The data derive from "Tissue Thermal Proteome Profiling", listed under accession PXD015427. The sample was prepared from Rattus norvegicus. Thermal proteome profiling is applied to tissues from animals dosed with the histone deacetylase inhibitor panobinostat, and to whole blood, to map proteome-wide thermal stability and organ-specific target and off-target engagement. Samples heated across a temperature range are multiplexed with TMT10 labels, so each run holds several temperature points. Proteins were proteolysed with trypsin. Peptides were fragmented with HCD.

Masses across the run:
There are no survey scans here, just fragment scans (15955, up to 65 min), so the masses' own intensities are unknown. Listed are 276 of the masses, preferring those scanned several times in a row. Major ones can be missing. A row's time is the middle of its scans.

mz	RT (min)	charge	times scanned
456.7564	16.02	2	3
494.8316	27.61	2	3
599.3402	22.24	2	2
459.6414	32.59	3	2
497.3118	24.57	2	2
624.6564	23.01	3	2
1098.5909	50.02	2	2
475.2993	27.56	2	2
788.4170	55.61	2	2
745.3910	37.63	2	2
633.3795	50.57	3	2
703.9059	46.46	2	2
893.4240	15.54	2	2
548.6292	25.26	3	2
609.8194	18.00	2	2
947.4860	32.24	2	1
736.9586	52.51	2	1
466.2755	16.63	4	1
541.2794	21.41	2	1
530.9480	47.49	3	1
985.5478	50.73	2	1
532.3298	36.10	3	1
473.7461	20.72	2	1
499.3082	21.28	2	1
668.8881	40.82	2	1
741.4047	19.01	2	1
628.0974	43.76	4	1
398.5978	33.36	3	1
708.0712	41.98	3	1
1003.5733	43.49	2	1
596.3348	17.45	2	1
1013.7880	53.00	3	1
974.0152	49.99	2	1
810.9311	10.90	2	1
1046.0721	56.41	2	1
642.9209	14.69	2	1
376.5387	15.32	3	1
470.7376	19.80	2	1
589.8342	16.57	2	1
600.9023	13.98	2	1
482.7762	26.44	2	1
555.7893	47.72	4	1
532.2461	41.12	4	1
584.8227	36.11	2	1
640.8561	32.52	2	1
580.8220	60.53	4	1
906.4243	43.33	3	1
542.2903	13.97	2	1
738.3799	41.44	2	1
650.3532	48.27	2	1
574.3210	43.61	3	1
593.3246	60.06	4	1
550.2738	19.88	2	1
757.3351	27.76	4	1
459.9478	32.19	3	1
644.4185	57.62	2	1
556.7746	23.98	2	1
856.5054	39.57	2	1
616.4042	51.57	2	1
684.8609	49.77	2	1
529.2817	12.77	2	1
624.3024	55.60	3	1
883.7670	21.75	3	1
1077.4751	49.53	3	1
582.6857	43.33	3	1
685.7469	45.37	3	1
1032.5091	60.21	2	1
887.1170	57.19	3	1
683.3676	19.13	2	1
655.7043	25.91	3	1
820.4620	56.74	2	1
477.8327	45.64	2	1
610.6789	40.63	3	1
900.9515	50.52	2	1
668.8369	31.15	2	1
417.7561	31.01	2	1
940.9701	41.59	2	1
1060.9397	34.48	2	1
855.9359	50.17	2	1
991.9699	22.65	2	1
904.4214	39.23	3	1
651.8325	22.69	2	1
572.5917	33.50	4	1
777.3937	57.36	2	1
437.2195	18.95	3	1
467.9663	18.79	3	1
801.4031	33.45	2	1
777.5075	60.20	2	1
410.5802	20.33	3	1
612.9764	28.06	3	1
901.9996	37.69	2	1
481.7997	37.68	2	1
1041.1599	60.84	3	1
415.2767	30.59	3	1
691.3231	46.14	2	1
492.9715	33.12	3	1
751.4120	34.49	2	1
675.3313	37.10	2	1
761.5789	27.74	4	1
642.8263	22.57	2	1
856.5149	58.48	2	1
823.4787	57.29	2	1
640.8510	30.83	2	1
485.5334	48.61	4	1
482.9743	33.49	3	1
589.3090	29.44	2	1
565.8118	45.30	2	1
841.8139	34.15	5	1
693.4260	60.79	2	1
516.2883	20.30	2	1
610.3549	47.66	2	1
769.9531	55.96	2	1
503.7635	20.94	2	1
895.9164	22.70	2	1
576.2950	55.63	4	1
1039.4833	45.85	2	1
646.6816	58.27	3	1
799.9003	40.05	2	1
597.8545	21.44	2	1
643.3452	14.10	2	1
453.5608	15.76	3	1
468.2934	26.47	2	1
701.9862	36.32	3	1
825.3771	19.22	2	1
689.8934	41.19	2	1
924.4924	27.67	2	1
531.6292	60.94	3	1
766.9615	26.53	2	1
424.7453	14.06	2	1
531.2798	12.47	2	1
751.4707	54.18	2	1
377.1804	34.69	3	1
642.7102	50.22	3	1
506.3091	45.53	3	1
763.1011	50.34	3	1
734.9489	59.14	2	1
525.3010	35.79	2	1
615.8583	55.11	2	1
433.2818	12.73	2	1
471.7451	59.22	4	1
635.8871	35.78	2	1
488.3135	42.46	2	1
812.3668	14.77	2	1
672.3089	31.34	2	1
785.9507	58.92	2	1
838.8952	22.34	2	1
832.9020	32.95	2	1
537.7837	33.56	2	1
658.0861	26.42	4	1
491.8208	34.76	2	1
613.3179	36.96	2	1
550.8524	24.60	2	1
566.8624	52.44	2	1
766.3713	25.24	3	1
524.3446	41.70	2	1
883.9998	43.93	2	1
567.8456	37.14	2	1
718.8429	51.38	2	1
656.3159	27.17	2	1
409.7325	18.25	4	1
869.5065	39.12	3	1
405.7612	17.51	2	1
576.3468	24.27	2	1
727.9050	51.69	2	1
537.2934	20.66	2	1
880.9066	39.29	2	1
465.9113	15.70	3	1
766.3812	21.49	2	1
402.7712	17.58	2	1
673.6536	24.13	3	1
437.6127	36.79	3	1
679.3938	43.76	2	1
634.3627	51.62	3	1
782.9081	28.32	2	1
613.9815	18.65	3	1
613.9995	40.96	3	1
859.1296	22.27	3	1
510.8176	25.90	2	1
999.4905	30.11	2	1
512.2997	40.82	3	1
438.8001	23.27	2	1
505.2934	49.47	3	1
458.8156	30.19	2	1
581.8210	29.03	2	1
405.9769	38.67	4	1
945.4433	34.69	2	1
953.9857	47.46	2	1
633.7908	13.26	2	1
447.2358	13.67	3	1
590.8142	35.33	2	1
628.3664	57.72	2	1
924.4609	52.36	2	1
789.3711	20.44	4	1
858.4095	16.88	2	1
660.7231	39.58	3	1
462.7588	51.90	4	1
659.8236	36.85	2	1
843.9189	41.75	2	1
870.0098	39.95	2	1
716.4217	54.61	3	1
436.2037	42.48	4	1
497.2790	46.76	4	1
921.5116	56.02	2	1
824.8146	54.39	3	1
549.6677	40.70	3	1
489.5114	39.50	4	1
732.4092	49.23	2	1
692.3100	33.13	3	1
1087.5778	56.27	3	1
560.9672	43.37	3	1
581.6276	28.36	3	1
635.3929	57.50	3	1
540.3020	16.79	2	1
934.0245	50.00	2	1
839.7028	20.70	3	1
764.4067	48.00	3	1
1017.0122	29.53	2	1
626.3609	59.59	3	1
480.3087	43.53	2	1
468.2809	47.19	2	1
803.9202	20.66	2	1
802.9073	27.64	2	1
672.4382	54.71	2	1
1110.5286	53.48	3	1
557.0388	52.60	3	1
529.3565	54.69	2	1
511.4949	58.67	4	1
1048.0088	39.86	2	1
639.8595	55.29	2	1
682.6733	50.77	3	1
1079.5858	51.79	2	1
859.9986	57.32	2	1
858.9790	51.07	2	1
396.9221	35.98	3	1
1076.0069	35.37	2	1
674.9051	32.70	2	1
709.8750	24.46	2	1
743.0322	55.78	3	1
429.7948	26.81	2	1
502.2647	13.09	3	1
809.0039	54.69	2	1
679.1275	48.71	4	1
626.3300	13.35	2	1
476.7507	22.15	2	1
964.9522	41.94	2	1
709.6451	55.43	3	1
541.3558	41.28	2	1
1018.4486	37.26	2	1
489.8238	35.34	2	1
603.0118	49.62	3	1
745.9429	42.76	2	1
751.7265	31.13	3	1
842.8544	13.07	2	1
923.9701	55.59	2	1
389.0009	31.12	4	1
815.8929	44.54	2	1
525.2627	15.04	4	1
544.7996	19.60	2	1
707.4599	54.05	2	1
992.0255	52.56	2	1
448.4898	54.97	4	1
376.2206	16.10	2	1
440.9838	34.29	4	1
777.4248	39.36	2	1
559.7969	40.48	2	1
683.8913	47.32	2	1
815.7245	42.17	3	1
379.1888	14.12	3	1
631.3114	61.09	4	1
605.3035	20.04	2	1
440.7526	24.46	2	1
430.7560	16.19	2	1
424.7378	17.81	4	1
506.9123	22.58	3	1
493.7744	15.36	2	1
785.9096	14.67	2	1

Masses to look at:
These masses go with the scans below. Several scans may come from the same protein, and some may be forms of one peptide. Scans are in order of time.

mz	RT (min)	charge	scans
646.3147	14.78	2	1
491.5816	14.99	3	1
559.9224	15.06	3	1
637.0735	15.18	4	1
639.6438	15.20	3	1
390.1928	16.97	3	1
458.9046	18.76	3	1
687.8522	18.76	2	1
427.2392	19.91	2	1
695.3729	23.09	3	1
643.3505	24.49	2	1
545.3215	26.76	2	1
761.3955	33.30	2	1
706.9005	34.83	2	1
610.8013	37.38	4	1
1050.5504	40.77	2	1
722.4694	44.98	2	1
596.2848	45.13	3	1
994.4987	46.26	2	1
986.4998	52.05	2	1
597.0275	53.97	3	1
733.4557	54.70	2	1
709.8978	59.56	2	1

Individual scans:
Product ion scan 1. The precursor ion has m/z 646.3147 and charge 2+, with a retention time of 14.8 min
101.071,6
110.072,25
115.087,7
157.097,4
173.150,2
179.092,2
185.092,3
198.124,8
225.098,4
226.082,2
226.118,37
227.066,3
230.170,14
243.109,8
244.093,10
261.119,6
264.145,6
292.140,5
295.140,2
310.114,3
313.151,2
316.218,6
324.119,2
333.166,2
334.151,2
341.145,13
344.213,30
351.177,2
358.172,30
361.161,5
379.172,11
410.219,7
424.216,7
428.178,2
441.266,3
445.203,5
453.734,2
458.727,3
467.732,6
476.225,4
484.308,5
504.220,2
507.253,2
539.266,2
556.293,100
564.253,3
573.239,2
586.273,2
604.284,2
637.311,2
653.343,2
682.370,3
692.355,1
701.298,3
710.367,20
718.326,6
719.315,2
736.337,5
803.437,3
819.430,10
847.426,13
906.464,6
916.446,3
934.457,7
Top hit: [TMT6plex]-NPDPGHSPQN (almost certain)
Peak labels: {"261.119": "y2", "358.172": "y3", "445.203": "y4", "736.337": "y7", "344.213": "b1", "441.266": "b2", "556.293": "b3", "653.343": "b4", "710.367": "b5", "847.426": "b6", "424.216": "b6 2+", "934.457": "b7", "467.732": "b7 2+", "243.109": "y2-H2O", "244.093": "y2-NH3", "341.145": "y3-NH3", "428.178": "y4-NH3", "564.253": "y5-H2O", "718.326": "y7-H2O", "719.315": "y7-NH3", "539.266": "b3-NH3", "692.355": "b5-H2O", "916.446": "b7-H2O", "458.727": "b7-H2O 2+", "507.253": "b8-H2O 2+", "316.218": "a1", "682.370": "a5", "819.430": "a6", "906.464": "a7", "637.311": "precursor-H2O 2+", "157.097": "SP-CO internal", "185.092": "SP internal", "198.124": "PQ-CO internal", "225.098": "HS internal", "226.118": "PQ internal", "292.140": "PGH internal", "295.140": "SPQ-H2O internal", "313.151": "SPQ internal", "379.172": "PGHS internal", "476.225": "PGHSP internal", "504.220": "PDPGH internal", "604.284": "PGHSPQ internal", "101.071": "Q immonium", "110.072": "H immonium", "230.170": "intact tag"}

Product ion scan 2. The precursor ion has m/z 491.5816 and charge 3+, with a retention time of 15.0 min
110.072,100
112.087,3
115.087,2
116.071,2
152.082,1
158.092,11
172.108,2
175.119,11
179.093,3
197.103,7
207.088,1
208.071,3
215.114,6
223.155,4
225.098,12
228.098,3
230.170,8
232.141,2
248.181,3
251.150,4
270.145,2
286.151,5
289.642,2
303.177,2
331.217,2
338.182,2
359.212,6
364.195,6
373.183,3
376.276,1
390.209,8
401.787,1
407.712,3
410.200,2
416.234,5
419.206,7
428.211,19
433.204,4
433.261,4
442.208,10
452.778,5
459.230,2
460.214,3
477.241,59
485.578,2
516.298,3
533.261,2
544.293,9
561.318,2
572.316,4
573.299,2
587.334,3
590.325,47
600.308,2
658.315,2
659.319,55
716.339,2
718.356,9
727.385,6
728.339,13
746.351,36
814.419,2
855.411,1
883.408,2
Top hit: [TMT6plex]-EGQDSHLSSAGR (almost certain)
Peak labels: {"175.119": "y1", "232.141": "y2", "303.177": "y3", "390.209": "y4", "477.241": "y5", "590.325": "y6", "727.385": "y7", "364.195": "y7 2+", "814.419": "y8", "407.712": "y8 2+", "359.212": "b1", "416.234": "b2", "544.293": "b3", "659.319": "b4", "746.351": "b5", "883.408": "b6", "442.208": "b6 2+", "158.092": "y1-NH3", "215.114": "y2-NH3", "286.151": "y3-NH3", "373.183": "y4-NH3", "459.230": "y5-H2O", "460.214": "y5-NH3", "572.316": "y6-H2O", "573.299": "y6-NH3", "728.339": "b5-H2O", "433.204": "b6-H2O 2+", "533.261": "b8-H2O 2+", "331.217": "a1", "516.298": "a3", "718.356": "a5", "855.411": "a6", "485.578": "precursor-H2O 3+", "197.103": "SH-CO internal", "207.088": "SH-H2O internal", "223.155": "HL-CO internal", "225.098": "SH internal", "251.150": "HL internal", "338.182": "SHL internal", "110.072": "H immonium", "112.087": "R-NH3 immonium", "230.170": "intact tag"}

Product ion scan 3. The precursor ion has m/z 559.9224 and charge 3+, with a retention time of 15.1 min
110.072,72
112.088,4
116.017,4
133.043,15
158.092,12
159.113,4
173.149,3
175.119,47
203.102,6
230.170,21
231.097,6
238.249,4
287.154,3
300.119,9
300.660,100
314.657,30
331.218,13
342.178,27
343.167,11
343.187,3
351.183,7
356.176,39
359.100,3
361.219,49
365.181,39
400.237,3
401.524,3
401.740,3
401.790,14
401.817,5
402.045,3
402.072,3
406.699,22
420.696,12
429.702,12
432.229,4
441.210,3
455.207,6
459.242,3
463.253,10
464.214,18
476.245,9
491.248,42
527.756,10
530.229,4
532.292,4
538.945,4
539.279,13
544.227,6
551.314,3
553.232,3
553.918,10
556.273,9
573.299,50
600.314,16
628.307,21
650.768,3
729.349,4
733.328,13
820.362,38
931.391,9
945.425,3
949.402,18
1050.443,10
Top hit: [TMT6plex]-TC[Carbamidomethyl]HTESC[Carbamidomethyl]PDSVR (almost certain)
Peak labels: {"175.119": "y1", "361.219": "y3", "476.245": "y4", "573.299": "y5", "287.154": "y5 2+", "733.328": "y6", "820.362": "y7", "949.402": "y8", "1050.443": "y9", "331.218": "b1", "491.248": "b2", "628.307": "b3", "314.657": "b3 2+", "729.349": "b4", "365.181": "b4 2+", "429.702": "b5 2+", "945.425": "b6", "553.232": "b7 2+", "158.092": "y1-NH3", "556.273": "y5-NH3", "931.391": "y8-H2O", "356.176": "b4-H2O 2+", "420.696": "b5-H2O 2+", "464.214": "b6-H2O 2+", "544.227": "b7-H2O 2+", "463.253": "a2", "600.314": "a3", "553.918": "precursor-H2O 3+", "203.102": "TE-CO internal", "231.097": "TE internal", "300.119": "PDS internal", "110.072": "H immonium", "112.088": "R-NH3 immonium", "133.043": "C(cam) immonium", "230.170": "intact tag"}

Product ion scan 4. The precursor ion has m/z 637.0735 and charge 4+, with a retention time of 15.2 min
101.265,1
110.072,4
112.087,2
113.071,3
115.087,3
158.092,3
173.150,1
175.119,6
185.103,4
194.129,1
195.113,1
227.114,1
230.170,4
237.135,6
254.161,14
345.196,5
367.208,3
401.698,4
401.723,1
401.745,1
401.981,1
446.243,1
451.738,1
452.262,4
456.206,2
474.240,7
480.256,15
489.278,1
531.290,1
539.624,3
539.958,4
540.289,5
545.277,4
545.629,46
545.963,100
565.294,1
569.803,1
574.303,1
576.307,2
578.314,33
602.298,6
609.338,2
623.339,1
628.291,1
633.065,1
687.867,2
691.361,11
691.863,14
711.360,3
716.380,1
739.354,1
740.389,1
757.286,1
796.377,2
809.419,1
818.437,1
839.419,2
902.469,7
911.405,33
Top hit: [TMT6plex]-DEAGHGDPRPEPRPTQSVQSR (almost certain)
Peak labels: {"175.119": "y1", "489.278": "y4", "576.307": "y5", "902.469": "y8", "451.738": "y8 2+", "578.314": "y10 2+", "691.361": "y12 2+", "545.629": "y14 3+", "345.196": "b1", "474.240": "b2", "545.277": "b3", "602.298": "b4", "739.354": "b5", "796.377": "b6", "911.405": "b7", "456.206": "b7 2+", "158.092": "y1-NH3", "569.803": "y10-NH3 2+", "809.419": "y14-NH3 2+", "446.243": "a2", "574.303": "a4", "711.360": "a5", "254.161": "PR internal", "452.262": "PRPT internal", "480.256": "PRPE internal", "110.072": "H immonium", "112.087": "R-NH3 immonium", "230.170": "intact tag", "691.863": "y12 2+ isotope"}

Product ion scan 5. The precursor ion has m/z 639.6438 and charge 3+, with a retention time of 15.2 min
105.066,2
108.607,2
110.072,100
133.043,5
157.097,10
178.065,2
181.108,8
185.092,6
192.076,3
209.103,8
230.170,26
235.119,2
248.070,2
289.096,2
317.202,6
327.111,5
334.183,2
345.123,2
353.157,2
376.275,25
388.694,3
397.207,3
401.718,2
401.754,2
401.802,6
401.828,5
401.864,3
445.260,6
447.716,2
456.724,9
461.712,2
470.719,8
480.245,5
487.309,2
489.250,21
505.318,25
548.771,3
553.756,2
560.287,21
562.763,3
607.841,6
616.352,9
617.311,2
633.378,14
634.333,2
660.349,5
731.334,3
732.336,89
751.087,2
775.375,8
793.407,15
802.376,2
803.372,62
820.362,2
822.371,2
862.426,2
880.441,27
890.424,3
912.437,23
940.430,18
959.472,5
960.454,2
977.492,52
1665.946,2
Top hit: [TMT6plex]-SQDGDAHPSC[Carbamidomethyl]QEK[TMT6plex] (almost certain)
Peak labels: {"376.275": "y1", "505.318": "y2", "633.378": "y3", "793.407": "y4", "397.207": "y4 2+", "880.441": "y5", "977.492": "y6", "489.250": "y6 2+", "317.202": "b1", "445.260": "b2", "560.287": "b3", "617.311": "b4", "732.336": "b5", "803.372": "b6", "940.430": "b7", "470.719": "b7 2+", "562.763": "b9 2+", "487.309": "y2-H2O", "616.352": "y3-NH3", "388.694": "y4-NH3 2+", "862.426": "y5-H2O", "480.245": "y6-H2O 2+", "548.771": "y7-H2O 2+", "461.712": "b7-H2O 2+", "553.756": "b9-H2O 2+", "775.375": "a6", "912.437": "a7", "157.097": "PS-CO internal", "181.108": "AH-CO internal", "185.092": "PS internal", "209.103": "AH internal", "235.119": "HP internal", "248.070": "SC[Carbamidomethyl] internal", "289.096": "C[Carbamidomethyl]Q internal", "327.111": "PSC[Carbamidomethyl]-H2O internal", "345.123": "PSC[Carbamidomethyl] internal", "110.072": "H immonium", "133.043": "C(cam) immonium", "230.170": "intact tag"}

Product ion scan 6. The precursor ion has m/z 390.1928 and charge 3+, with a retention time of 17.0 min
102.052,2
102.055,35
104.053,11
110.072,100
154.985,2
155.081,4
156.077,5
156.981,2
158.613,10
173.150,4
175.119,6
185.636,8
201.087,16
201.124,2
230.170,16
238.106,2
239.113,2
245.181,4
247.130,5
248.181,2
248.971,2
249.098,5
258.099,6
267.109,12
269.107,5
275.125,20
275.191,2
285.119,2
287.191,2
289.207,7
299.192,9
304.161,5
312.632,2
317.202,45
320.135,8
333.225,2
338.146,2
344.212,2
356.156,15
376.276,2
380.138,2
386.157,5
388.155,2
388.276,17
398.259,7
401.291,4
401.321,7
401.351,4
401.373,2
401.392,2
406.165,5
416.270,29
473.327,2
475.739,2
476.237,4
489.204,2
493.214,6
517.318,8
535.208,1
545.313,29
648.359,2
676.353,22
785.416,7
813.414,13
Top hit: [TMT6plex]-SVEMHHEA (almost certain)
Peak labels: {"356.156": "y3", "493.214": "y4", "312.632": "y5 2+", "317.202": "b1", "416.270": "b2", "545.313": "b3", "676.353": "b4", "813.414": "b5", "475.739": "b6 2+", "201.087": "y2-H2O", "338.146": "y3-H2O", "238.106": "y4-H2O 2+", "398.259": "b2-H2O", "289.207": "a1", "388.276": "a2", "517.318": "a3", "648.359": "a4", "785.416": "a5", "239.113": "HE-CO internal", "247.130": "HH-CO internal", "249.098": "HE-H2O internal", "267.109": "HE internal", "269.107": "MH internal", "275.125": "HH internal", "406.165": "MHH internal", "535.208": "EMHH internal", "102.055": "E immonium", "104.053": "M immonium", "110.072": "H immonium", "230.170": "intact tag"}

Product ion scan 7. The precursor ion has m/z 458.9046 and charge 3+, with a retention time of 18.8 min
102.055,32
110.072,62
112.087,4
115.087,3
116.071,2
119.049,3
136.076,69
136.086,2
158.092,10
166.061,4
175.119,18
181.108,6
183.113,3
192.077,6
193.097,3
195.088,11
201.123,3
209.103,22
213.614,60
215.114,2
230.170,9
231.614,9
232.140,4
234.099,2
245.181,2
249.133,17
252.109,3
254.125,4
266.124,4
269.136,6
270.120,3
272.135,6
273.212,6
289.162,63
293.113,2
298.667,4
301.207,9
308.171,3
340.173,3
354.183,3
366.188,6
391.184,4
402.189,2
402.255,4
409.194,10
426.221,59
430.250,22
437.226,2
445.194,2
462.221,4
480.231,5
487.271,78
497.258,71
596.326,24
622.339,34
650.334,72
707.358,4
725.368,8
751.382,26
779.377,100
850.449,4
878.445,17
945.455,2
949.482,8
Top hit: [TMT6plex]-AEGYEVAHGGR (almost certain)
Peak labels: {"175.119": "y1", "232.140": "y2", "289.162": "y3", "426.221": "y4", "213.614": "y4 2+", "497.258": "y5", "249.133": "y5 2+", "596.326": "y6", "298.667": "y6 2+", "725.368": "y7", "945.455": "y9", "301.207": "b1", "430.250": "b2", "487.271": "b3", "650.334": "b4", "779.377": "b5", "878.445": "b6", "949.482": "b7", "158.092": "y1-NH3", "215.114": "y2-NH3", "272.135": "y3-NH3", "409.194": "y4-NH3", "480.231": "y5-NH3", "707.358": "y7-H2O", "354.183": "y7-H2O 2+", "273.212": "a1", "402.255": "a2", "622.339": "a4", "751.382": "a5", "850.449": "a6", "181.108": "AH-CO internal", "195.088": "HG internal", "209.103": "AH internal", "252.109": "HGG internal", "266.124": "AHG internal", "293.113": "YE internal", "308.171": "VAH internal", "102.055": "E immonium", "110.072": "H immonium", "112.087": "R-NH3 immonium", "136.076": "Y immonium", "230.170": "intact tag"}

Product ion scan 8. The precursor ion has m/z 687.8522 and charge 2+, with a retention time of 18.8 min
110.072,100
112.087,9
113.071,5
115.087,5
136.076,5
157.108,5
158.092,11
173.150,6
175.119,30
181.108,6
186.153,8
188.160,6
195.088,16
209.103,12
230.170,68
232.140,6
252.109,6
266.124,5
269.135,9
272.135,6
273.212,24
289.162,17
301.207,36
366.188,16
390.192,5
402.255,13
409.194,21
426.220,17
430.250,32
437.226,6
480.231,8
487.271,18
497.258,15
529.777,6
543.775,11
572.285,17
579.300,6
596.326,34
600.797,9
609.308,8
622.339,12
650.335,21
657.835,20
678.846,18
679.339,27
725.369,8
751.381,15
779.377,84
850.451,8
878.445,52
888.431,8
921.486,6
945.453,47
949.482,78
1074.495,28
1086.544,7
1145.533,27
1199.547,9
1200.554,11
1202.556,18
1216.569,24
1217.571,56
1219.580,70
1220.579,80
Same neutral mass as scan 7, at another charge and at about the same time. Shared peaks include scan 7's y1, y2, y3, y4, y5, y6, y7 and y9.
Top hit: [TMT6plex]-AEGYEVAHGGR (almost certain)
Peak labels: {"175.119": "y1", "232.140": "y2", "289.162": "y3", "426.220": "y4", "497.258": "y5", "596.326": "y6", "725.369": "y7", "888.431": "y8", "945.453": "y9", "1074.495": "y10", "301.207": "b1", "430.250": "b2", "487.271": "b3", "650.335": "b4", "779.377": "b5", "878.445": "b6", "949.482": "b7", "1086.544": "b8", "543.775": "b8 2+", "572.285": "b9 2+", "600.797": "b10 2+", "157.108": "y1-H2O", "158.092": "y1-NH3", "272.135": "y3-NH3", "409.194": "y4-NH3", "480.231": "y5-NH3", "579.300": "y6-NH3", "273.212": "a1", "402.255": "a2", "622.339": "a4", "751.381": "a5", "850.451": "a6", "921.486": "a7", "678.846": "precursor-H2O 2+", "679.339": "precursor-NH3 2+", "181.108": "AH-CO internal", "195.088": "HG internal", "209.103": "AH internal", "252.109": "HGG internal", "266.124": "AHG internal", "110.072": "H immonium", "112.087": "R-NH3 immonium", "136.076": "Y immonium", "230.170": "intact tag"}

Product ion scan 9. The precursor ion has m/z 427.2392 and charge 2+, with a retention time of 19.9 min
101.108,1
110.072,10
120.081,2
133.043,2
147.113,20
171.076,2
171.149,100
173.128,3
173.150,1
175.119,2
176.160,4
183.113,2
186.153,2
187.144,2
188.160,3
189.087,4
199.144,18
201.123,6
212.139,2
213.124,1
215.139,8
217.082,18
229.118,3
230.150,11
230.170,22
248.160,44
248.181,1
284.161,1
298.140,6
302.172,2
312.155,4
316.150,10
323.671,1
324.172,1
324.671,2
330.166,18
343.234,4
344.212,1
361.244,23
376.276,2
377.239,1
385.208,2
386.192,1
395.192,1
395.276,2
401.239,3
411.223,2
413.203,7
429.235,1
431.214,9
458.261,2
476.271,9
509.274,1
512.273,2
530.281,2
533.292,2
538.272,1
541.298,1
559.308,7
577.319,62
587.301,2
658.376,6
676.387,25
Top hit: no peptide assigned

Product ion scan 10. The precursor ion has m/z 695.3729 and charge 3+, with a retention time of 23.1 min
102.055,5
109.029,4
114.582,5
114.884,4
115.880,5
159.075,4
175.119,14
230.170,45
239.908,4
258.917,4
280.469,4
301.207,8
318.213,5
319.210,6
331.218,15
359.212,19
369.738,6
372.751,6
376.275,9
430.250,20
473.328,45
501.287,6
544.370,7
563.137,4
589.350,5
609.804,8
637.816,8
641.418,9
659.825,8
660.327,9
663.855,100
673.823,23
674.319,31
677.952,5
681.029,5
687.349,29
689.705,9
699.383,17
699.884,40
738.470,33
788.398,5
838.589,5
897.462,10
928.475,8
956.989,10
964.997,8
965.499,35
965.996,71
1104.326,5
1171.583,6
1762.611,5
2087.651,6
Top hit: [TMT6plex]-EAAADTSGREEPPAPK[TMT6plex] (almost certain)
Peak labels: {"376.275": "y1", "473.328": "y2", "544.370": "y3", "641.418": "y4", "738.470": "y5", "369.738": "y5 2+", "699.383": "y11 2+", "359.212": "b1", "430.250": "b2", "501.287": "b3", "687.349": "b5", "788.398": "b6", "673.823": "b11 2+", "331.218": "a1", "102.055": "E immonium", "230.170": "intact tag", "674.319": "b11 2+ isotope"}

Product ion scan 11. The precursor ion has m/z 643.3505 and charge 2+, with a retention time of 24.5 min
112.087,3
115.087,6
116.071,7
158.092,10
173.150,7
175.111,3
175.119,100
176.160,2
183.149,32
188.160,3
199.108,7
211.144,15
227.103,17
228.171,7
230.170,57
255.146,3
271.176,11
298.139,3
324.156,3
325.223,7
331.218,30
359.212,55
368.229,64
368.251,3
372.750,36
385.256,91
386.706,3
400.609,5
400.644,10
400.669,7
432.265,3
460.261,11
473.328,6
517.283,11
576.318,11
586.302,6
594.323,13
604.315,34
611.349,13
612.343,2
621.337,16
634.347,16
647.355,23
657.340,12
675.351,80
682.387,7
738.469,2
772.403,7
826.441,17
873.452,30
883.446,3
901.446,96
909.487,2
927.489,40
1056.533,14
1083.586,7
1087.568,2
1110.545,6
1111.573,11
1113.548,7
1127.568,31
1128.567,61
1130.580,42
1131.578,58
Top hit: [TMT6plex]-ETGSAPEPIR (almost certain)
Peak labels: {"175.119": "y1", "385.256": "y3", "611.349": "y5", "682.387": "y6", "826.441": "y8", "927.489": "y9", "359.212": "b1", "460.261": "b2", "517.283": "b3", "604.315": "b4", "675.351": "b5", "772.403": "b6", "901.446": "b7", "1111.573": "b9", "158.092": "y1-NH3", "271.176": "y2-NH3", "368.229": "y3-NH3", "594.323": "y5-NH3", "586.302": "b4-H2O", "657.340": "b5-H2O", "331.218": "a1", "432.265": "a2", "576.318": "a4", "647.355": "a5", "873.452": "a7", "1083.586": "a9", "634.347": "precursor-H2O 2+", "183.149": "PI-CO internal", "199.108": "PE-CO internal", "211.144": "PI internal", "227.103": "PE internal", "298.139": "APE internal", "324.156": "PEP internal", "112.087": "R-NH3 immonium", "230.170": "intact tag"}

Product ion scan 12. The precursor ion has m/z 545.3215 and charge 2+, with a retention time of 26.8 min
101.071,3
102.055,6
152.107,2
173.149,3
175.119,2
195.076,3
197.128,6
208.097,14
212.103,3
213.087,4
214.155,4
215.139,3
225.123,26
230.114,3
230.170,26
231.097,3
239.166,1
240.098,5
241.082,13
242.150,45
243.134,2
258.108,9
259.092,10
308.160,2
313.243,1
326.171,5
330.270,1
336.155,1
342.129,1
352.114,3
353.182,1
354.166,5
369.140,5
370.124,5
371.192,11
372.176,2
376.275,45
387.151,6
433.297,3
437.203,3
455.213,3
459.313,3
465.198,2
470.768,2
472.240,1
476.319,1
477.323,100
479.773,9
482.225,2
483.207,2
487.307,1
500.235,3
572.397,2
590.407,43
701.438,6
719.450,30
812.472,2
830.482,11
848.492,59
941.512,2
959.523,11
Top hit: LQEEITK[TMT6plex] (more likely than not); or LQEELTK[TMT6plex] (less likely)
I/L variants: identical fragment masses.
Peak labels, taking the likeliest candidate: {"376.275": "y1", "477.323": "y2", "590.407": "y3", "719.450": "y4", "848.492": "y5", "242.150": "b2", "371.192": "b3", "500.235": "b4", "459.313": "y2-H2O", "572.397": "y3-H2O", "701.438": "y4-H2O", "830.482": "y5-H2O", "959.523": "y6-NH3", "479.773": "y6-H2O 2+", "225.123": "b2-NH3", "353.182": "b3-H2O", "354.166": "b3-NH3", "482.225": "b4-H2O", "483.207": "b4-NH3", "214.155": "a2", "472.240": "a4", "197.128": "IT-H2O internal", "215.139": "IT internal", "230.114": "QE-CO internal", "231.097": "EE-CO internal", "240.098": "QE-H2O internal", "241.082": "EE-H2O internal", "243.134": "EI internal", "258.108": "QE internal", "259.092": "EE internal", "369.140": "QEE-H2O internal", "372.176": "EEI internal", "387.151": "QEE internal", "101.071": "Q immonium", "102.055": "E immonium", "230.170": "intact tag"}

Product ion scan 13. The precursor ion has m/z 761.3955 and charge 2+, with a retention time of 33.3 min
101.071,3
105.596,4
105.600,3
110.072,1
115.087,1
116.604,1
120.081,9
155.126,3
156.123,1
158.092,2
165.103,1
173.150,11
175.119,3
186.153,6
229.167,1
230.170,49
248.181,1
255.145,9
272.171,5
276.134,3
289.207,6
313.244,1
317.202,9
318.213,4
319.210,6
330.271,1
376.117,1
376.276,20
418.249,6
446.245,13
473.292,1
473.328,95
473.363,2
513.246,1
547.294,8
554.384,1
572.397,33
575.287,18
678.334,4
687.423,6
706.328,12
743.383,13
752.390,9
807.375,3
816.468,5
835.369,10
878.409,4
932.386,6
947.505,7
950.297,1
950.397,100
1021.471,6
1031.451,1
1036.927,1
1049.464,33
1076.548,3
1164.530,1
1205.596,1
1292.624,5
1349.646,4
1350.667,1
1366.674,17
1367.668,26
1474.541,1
Top hit: [TMT6plex]-SEEMEDVPK[TMT6plex] (almost certain)
Peak labels: {"376.276": "y1", "473.328": "y2", "572.397": "y3", "687.423": "y4", "816.468": "y5", "947.505": "y6", "1076.548": "y7", "1205.596": "y8", "317.202": "b1", "446.245": "b2", "575.287": "b3", "706.328": "b4", "835.369": "b5", "950.397": "b6", "1049.464": "b7", "554.384": "y3-H2O", "932.386": "b6-H2O", "1031.451": "b7-H2O", "289.207": "a1", "418.249": "a2", "547.294": "a3", "678.334": "a4", "807.375": "a5", "1021.471": "a7", "752.390": "precursor-H2O 2+", "376.117": "MED internal", "230.170": "intact tag"}

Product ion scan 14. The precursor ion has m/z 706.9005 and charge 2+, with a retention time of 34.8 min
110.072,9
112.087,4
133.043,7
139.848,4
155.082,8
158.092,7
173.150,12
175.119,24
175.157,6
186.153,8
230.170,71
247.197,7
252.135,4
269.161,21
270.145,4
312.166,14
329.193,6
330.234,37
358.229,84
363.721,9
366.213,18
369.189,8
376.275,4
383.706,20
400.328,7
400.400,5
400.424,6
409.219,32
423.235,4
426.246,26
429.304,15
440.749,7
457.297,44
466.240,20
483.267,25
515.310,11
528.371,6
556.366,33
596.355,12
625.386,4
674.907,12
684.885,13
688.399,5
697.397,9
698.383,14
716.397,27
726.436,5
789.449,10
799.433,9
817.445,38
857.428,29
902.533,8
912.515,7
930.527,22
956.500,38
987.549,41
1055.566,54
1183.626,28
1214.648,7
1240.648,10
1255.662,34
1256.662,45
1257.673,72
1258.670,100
Top hit: [TMT6plex]-QVVC[Carbamidomethyl]TIGPPGR (almost certain)
Peak labels: {"175.119": "y1", "329.193": "y3", "426.246": "y4", "483.267": "y5", "596.355": "y6", "697.397": "y7", "857.428": "y8", "956.500": "y9", "1055.566": "y10", "358.229": "b1", "457.297": "b2", "556.366": "b3", "716.397": "b4", "817.445": "b5", "930.527": "b6", "987.549": "b7", "158.092": "y1-NH3", "312.166": "y3-NH3", "409.219": "y4-NH3", "466.240": "y5-NH3", "799.433": "b5-H2O", "912.515": "b6-H2O", "330.234": "a1", "429.304": "a2", "528.371": "a3", "688.399": "a4", "789.449": "a5", "902.533": "a6", "698.383": "precursor-NH3 2+", "155.082": "GP internal", "252.135": "GPP internal", "112.087": "R-NH3 immonium", "133.043": "C(cam) immonium", "230.170": "intact tag"}

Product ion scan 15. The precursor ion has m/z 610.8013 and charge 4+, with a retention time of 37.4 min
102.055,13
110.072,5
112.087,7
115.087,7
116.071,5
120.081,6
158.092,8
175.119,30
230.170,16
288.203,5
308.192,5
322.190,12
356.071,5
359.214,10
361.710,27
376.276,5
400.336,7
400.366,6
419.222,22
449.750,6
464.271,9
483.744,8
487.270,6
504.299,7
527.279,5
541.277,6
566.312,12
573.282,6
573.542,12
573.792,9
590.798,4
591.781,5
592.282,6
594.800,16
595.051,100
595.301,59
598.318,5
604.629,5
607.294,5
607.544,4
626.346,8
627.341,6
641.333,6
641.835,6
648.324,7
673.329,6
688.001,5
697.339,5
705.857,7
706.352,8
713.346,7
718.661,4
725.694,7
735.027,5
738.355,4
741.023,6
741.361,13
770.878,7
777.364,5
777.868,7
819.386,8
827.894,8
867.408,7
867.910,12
Top hit: [TMT6plex]-EQRPM[Oxidation]EELSEEDRFMLR (almost certain)
Peak labels: {"175.119": "y1", "288.203": "y2", "566.312": "y4", "361.710": "y5 2+", "419.222": "y6 2+", "483.744": "y7 2+", "591.781": "y9 2+", "648.324": "y10 2+", "777.364": "y12 2+", "359.214": "b1", "487.270": "b2", "322.190": "b3 2+", "573.282": "b7 2+", "673.329": "b9 2+", "158.092": "y1-NH3", "626.346": "b3-NH3", "594.800": "precursor-CH4SO 4+", "102.055": "E immonium", "112.087": "R-NH3 immonium", "120.081": "F immonium", "230.170": "intact tag", "592.282": "y9 2+ isotope", "777.868": "y12 2+ isotope"}

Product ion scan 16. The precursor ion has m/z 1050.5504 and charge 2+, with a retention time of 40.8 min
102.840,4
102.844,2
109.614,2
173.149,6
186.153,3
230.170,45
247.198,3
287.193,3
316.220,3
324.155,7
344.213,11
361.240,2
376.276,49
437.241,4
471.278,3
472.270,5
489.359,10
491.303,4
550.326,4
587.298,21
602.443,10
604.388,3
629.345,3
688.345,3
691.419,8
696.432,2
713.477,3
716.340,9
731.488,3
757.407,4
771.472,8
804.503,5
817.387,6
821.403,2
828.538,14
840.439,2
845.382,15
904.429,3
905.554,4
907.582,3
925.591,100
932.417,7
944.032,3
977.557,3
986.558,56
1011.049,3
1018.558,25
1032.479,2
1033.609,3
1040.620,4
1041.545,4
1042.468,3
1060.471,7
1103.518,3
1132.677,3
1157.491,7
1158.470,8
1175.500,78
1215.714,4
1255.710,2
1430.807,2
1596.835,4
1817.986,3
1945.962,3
Top hit: [TMT6plex]-NQDEESQDPPELLK[TMT6plex] (almost certain)
Peak labels: {"376.276": "y1", "489.359": "y2", "602.443": "y3", "731.488": "y4", "828.538": "y5", "925.591": "y6", "1040.620": "y7", "1255.710": "y9", "757.407": "y11 2+", "344.213": "b1", "472.270": "b2", "587.298": "b3", "716.340": "b4", "845.382": "b5", "932.417": "b6", "1060.471": "b7", "1175.500": "b8", "713.477": "y4-H2O", "907.582": "y6-H2O", "1042.468": "b7-H2O", "1157.491": "b8-H2O", "1158.470": "b8-NH3", "316.220": "a1", "688.345": "a4", "817.387": "a5", "1032.479": "a7", "1041.545": "precursor-H2O 2+", "324.155": "PPE internal", "437.241": "PPEL internal", "550.326": "PPELL internal", "230.170": "intact tag"}

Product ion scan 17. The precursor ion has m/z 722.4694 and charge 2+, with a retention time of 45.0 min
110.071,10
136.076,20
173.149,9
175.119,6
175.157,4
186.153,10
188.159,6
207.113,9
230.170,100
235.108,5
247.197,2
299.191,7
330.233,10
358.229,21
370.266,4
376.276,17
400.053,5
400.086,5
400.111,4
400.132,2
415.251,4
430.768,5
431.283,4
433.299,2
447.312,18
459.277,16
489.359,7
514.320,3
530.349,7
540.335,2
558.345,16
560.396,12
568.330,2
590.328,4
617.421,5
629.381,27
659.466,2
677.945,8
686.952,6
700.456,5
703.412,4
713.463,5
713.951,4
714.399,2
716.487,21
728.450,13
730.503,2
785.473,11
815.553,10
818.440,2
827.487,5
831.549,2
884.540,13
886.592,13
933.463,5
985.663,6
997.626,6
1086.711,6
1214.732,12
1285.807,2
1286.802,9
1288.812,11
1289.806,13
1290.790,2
Top hit: [TMT6plex]-QTVAVGVIK[TMT6plex]A (almost certain)
Peak labels: {"447.312": "y2", "560.396": "y3", "659.466": "y4", "716.487": "y5", "815.553": "y6", "886.592": "y7", "985.663": "y8", "1086.711": "y9", "358.229": "b1", "459.277": "b2", "558.345": "b3", "629.381": "b4", "728.450": "b5", "785.473": "b6", "884.540": "b7", "997.626": "b8", "677.945": "b9 2+", "540.335": "b3-H2O", "330.233": "a1", "431.283": "a2", "530.349": "a3", "700.456": "a5", "713.463": "precursor-H2O 2+", "713.951": "precursor-NH3 2+", "230.170": "intact tag"}

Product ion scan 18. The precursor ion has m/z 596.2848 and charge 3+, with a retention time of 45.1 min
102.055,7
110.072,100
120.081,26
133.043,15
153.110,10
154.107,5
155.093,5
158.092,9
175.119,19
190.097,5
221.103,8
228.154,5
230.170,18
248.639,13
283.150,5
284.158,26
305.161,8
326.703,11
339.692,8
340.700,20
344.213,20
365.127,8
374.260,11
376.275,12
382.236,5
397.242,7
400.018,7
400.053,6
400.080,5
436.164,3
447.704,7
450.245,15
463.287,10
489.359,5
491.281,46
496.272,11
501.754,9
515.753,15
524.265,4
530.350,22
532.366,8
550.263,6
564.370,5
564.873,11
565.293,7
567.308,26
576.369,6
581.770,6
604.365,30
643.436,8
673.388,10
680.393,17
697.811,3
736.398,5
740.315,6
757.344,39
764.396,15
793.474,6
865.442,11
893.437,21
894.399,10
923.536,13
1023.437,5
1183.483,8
Top hit: [TMT6plex]-NFIC[Carbamidomethyl]EHC[Carbamidomethyl]FGAFR (almost certain)
Peak labels: {"175.119": "y1", "450.245": "y4", "757.344": "y6", "894.399": "y7", "447.704": "y7 2+", "1023.437": "y8", "1183.483": "y9", "344.213": "b1", "491.281": "b2", "604.365": "b3", "764.396": "b4", "893.437": "b5", "515.753": "b6 2+", "697.811": "b9 2+", "158.092": "y1-NH3", "305.161": "y2-NH3", "740.315": "y6-NH3", "463.287": "a2", "576.369": "a3", "736.398": "a4", "865.442": "a5", "365.127": "C[Carbamidomethyl]FG internal", "436.164": "C[Carbamidomethyl]FGA internal", "102.055": "E immonium", "110.072": "H immonium", "120.081": "F immonium", "133.043": "C(cam) immonium", "230.170": "intact tag"}

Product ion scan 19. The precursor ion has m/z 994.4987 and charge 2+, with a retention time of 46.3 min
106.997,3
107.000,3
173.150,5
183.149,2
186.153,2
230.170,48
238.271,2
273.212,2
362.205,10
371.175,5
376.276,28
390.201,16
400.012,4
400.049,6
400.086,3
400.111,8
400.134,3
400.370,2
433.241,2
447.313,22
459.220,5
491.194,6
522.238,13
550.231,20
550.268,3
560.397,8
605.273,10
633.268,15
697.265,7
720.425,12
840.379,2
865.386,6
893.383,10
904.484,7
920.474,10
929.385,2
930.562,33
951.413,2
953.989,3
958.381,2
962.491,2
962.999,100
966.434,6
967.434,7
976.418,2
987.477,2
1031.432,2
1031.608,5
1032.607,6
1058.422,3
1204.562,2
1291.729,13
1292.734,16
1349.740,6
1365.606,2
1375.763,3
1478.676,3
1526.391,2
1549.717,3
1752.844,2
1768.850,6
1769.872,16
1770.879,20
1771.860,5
Top hit: [TMT6plex]-C[Carbamidomethyl]C[Carbamidomethyl]M[Oxidation]PYTPIC[Carbamidomethyl]IAK[TMT6plex] (almost certain)
Peak labels: {"376.276": "y1", "447.313": "y2", "560.397": "y3", "720.425": "y4", "930.562": "y6", "1031.608": "y7", "1291.729": "y9", "390.201": "b1", "550.231": "b2", "697.265": "b3", "1058.422": "b6", "633.268": "b3-CH4SO", "893.383": "b5-CH4SO", "1204.562": "b8-CH4SO", "362.205": "a1", "522.238": "a2", "962.491": "precursor-CH4SO 2+", "371.175": "PIC[Carbamidomethyl] internal", "459.220": "PYTP internal", "230.170": "intact tag", "1032.607": "y7 isotope", "1292.734": "y9 isotope"}

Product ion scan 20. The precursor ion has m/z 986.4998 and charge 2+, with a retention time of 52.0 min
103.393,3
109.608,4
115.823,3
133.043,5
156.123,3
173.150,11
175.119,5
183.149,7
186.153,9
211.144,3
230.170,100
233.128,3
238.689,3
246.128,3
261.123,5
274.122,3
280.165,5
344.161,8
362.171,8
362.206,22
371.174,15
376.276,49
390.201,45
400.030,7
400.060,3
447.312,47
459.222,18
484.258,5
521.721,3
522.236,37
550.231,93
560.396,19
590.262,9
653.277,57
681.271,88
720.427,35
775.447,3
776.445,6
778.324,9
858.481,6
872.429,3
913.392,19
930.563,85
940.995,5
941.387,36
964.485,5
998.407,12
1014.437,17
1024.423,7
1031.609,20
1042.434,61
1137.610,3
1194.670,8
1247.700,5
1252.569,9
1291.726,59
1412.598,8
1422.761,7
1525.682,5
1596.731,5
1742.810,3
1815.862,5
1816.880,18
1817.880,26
Relative to scan 19, this peptide measures about 16.00 Da lighter. Shared peaks include scan 19's b2, y1, y2, y3, y4, y6, y7 and y9. Moved by the same mass: that scan's b3 to 681.271, b6 to 1042.434.
Top hit: [TMT6plex]-C[Carbamidomethyl]C[Carbamidomethyl]MPYTPIC[Carbamidomethyl]IAK[TMT6plex] (almost certain)
Peak labels: {"376.276": "y1", "447.312": "y2", "560.396": "y3", "720.427": "y4", "930.563": "y6", "1031.609": "y7", "1194.670": "y8", "1291.726": "y9", "1422.761": "y10", "390.201": "b1", "550.231": "b2", "681.271": "b3", "778.324": "b4", "941.387": "b5", "1042.434": "b6", "1252.569": "b8", "1412.598": "b9", "1525.682": "b10", "1596.731": "b11", "1024.423": "b6-H2O", "362.206": "a1", "522.236": "a2", "653.277": "a3", "913.392": "a5", "1014.437": "a6", "183.149": "PI-CO internal", "211.144": "PI internal", "233.128": "PY-CO internal", "246.128": "IC[Carbamidomethyl]-CO internal", "261.123": "PY internal", "274.122": "IC[Carbamidomethyl] internal", "344.161": "PYT-H2O internal", "362.171": "PYT internal", "371.174": "PIC[Carbamidomethyl] internal", "459.222": "PYTP internal", "484.258": "PIC[Carbamidomethyl]I internal", "133.043": "C(cam) immonium", "230.170": "intact tag"}

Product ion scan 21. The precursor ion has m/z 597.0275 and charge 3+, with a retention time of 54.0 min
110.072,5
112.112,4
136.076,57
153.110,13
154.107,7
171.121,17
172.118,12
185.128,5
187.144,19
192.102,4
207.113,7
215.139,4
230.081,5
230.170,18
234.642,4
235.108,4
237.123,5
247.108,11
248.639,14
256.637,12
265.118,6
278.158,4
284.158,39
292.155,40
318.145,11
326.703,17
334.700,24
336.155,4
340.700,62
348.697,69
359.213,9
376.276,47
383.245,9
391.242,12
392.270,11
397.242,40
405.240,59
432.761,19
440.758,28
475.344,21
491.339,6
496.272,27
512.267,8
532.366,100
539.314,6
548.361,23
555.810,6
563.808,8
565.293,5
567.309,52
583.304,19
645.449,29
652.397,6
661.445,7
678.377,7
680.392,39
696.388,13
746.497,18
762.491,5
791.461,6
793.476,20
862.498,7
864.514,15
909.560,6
Top hit: [TMT6plex]-EH[Oxidation]ALLAYTLGVK[TMT6plex] (more likely than not)
Peak labels: {"376.276": "y1", "475.344": "y2", "532.366": "y3", "645.449": "y4", "746.497": "y5", "909.560": "y6", "359.213": "b1", "512.267": "b2", "256.637": "b2 2+", "583.304": "b3", "292.155": "b3 2+", "696.388": "b4", "348.697": "b4 2+", "405.240": "b5 2+", "440.758": "b6 2+", "565.293": "b3-H2O", "678.377": "b4-H2O", "791.461": "b5-H2O", "862.498": "b6-H2O", "563.808": "b8-H2O 2+", "185.128": "AL internal", "187.144": "TL-CO internal", "207.113": "AY-CO internal", "215.139": "TL internal", "235.108": "AY internal", "237.123": "YT-CO internal", "247.108": "YT-H2O internal", "265.118": "YT internal", "318.145": "AYT-H2O internal", "336.155": "AYT internal", "110.072": "H immonium", "136.076": "Y immonium", "230.170": "intact tag"}

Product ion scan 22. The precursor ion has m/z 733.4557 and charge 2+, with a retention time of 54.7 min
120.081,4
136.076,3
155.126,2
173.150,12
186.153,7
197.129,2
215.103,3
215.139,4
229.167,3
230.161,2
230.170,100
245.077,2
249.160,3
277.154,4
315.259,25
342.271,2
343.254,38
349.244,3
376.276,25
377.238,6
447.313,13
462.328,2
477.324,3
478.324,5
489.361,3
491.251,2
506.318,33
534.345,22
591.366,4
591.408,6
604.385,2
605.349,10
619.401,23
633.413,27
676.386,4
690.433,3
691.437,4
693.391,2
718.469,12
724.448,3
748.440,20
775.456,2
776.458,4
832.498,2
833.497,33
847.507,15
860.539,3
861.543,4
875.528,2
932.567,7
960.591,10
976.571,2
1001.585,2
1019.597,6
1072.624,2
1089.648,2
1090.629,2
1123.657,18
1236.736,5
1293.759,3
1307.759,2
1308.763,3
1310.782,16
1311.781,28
Top hit: [TMT6plex]-IYLVDVSAK[TMT6plex] (almost certain)
Peak labels: {"376.276": "y1", "447.313": "y2", "534.345": "y3", "633.413": "y4", "748.440": "y5", "847.507": "y6", "960.591": "y7", "1123.657": "y8", "343.254": "b1", "506.318": "b2", "619.401": "b3", "718.469": "b4", "833.497": "b5", "932.567": "b6", "1019.597": "b7", "1090.629": "b8", "1001.585": "b7-H2O", "1072.624": "b8-H2O", "315.259": "a1", "478.324": "a2", "591.408": "a3", "724.448": "precursor-H2O 2+", "215.103": "VD internal", "249.160": "YL-CO internal", "277.154": "YL internal", "491.251": "YLVD internal", "136.076": "Y immonium", "230.170": "intact tag"}

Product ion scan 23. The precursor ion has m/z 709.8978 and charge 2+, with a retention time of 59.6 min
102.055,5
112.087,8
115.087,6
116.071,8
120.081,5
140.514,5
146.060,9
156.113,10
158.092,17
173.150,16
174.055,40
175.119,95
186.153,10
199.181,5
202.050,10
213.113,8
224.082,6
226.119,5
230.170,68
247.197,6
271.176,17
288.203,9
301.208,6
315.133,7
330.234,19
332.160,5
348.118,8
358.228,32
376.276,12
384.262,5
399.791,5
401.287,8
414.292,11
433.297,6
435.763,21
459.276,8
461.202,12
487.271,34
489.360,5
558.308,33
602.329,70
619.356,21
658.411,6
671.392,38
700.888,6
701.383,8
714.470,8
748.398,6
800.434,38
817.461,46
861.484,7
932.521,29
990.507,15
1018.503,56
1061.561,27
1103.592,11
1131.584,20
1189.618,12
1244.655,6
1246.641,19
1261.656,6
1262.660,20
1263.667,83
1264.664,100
Top hit: [TMT6plex]-QEALEW[Dioxidation]LLR (highly likely)
Peak labels: {"175.119": "y1", "288.203": "y2", "401.287": "y3", "619.356": "y4", "748.398": "y5", "861.484": "y6", "932.521": "y7", "1061.561": "y8", "358.228": "b1", "487.271": "b2", "558.308": "b3", "671.392": "b4", "800.434": "b5", "1018.503": "b6", "1131.584": "b7", "158.092": "y1-NH3", "271.176": "y2-NH3", "384.262": "y3-NH3", "602.329": "y4-NH3", "330.234": "a1", "459.276": "a2", "990.507": "a6", "1103.592": "a7", "700.888": "precursor-H2O 2+", "701.383": "precursor-NH3 2+", "332.160": "W[Dioxidation]L internal", "348.118": "EW[Dioxidation] internal", "461.202": "LEW[Dioxidation] internal", "102.055": "E immonium", "112.087": "R-NH3 immonium", "230.170": "intact tag"}

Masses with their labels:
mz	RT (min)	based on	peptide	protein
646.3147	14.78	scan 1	[TMT6plex]-NPDPGHSPQN	Papln
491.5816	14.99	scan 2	[TMT6plex]-EGQDSHLSSAGR	Papln
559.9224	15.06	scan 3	[TMT6plex]-TC[Carbamidomethyl]HTESC[Carbamidomethyl]PDSVR	Papln
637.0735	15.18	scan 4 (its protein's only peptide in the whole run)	[TMT6plex]-DEAGHGDPRPEPRPTQSVQSR	Taok3 (rests on one peptide)
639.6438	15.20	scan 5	[TMT6plex]-SQDGDAHPSC[Carbamidomethyl]QEK[TMT6plex]	Itpkb
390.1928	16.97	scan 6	[TMT6plex]-SVEMHHEA	Eef1a1 (or a close relative)
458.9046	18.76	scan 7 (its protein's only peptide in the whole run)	[TMT6plex]-AEGYEVAHGGR	Ppp5c (rests on one peptide)
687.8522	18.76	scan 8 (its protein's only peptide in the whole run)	[TMT6plex]-AEGYEVAHGGR	Ppp5c (rests on one peptide)
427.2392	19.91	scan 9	not assigned	-
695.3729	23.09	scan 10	[TMT6plex]-EAAADTSGREEPPAPK[TMT6plex]	Fmnl1
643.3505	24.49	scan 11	[TMT6plex]-ETGSAPEPIR	Itpkb
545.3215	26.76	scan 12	LQEEITK[TMT6plex] (I or L uncertain)	Parp14
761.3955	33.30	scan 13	[TMT6plex]-SEEMEDVPK[TMT6plex]	Parp14
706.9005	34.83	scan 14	[TMT6plex]-QVVC[Carbamidomethyl]TIGPPGR	Papln
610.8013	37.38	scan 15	[TMT6plex]-EQRPM[Oxidation]EELSEEDRFMLR	Fmnl1
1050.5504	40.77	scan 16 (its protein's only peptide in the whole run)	[TMT6plex]-NQDEESQDPPELLK[TMT6plex]	Abcf1 (rests on one peptide)
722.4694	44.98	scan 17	[TMT6plex]-QTVAVGVIK[TMT6plex]A	Eef1a1
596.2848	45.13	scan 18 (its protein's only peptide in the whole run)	[TMT6plex]-NFIC[Carbamidomethyl]EHC[Carbamidomethyl]FGAFR	Znf740 (rests on one peptide)
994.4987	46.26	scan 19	[TMT6plex]-C[Carbamidomethyl]C[Carbamidomethyl]M[Oxidation]PYTPIC[Carbamidomethyl]IAK[TMT6plex]	Xpnpep1
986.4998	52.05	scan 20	[TMT6plex]-C[Carbamidomethyl]C[Carbamidomethyl]MPYTPIC[Carbamidomethyl]IAK[TMT6plex]	Xpnpep1
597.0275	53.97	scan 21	[TMT6plex]-EH[Oxidation]ALLAYTLGVK[TMT6plex] (uncertain)	Eef1a1 (or a close relative), if the peptide is right
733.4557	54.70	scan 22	[TMT6plex]-IYLVDVSAK[TMT6plex]	Parp14
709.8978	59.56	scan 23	[TMT6plex]-QEALEW[Dioxidation]LLR	Xpnpep1

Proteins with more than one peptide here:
- Scans 1, 2, 3 and 14: 4 peptides of Papilin, proteoglycan-like sulfated glycoprotein (Papln, D3ZD40). These scans cover residues 128-139, 563-573, 645-656 and 1057-1066 of its 1328 residues.
- Scans 5 and 11: 2 peptides of Inositol-trisphosphate 3-kinase B (Itpkb, P42335). These scans cover residues 345-354 and 525-537 of its 934 residues.
- Scans 6 and 17: 2 peptides of Elongation factor 1-alpha 1 (Eef1a1, P62630). These scans cover residues 291-298 and 431-440 of its 462 residues. 1 of the peptides could also come from a close relative. Scan 21 may belong here too.
- Scans 10 and 15: 2 peptides of Formin-like 1 (Fmnl1, A0A8I5ZYX6). These scans cover residues 773-789 and 1012-1027 of its 1097 residues.
- Scans 12, 13 and 22: 3 peptides of Poly [ADP-ribose] polymerase (Parp14, F1LZ05). These scans cover residues 130-138, 948-956 and 1045-1051 of its 1787 residues.
- Scans 19, 20 and 23: 2 peptides of Xaa-Pro aminopeptidase 1 (Xpnpep1, O54975). These scans cover residues 308-319 and 606-614 of its 623 residues.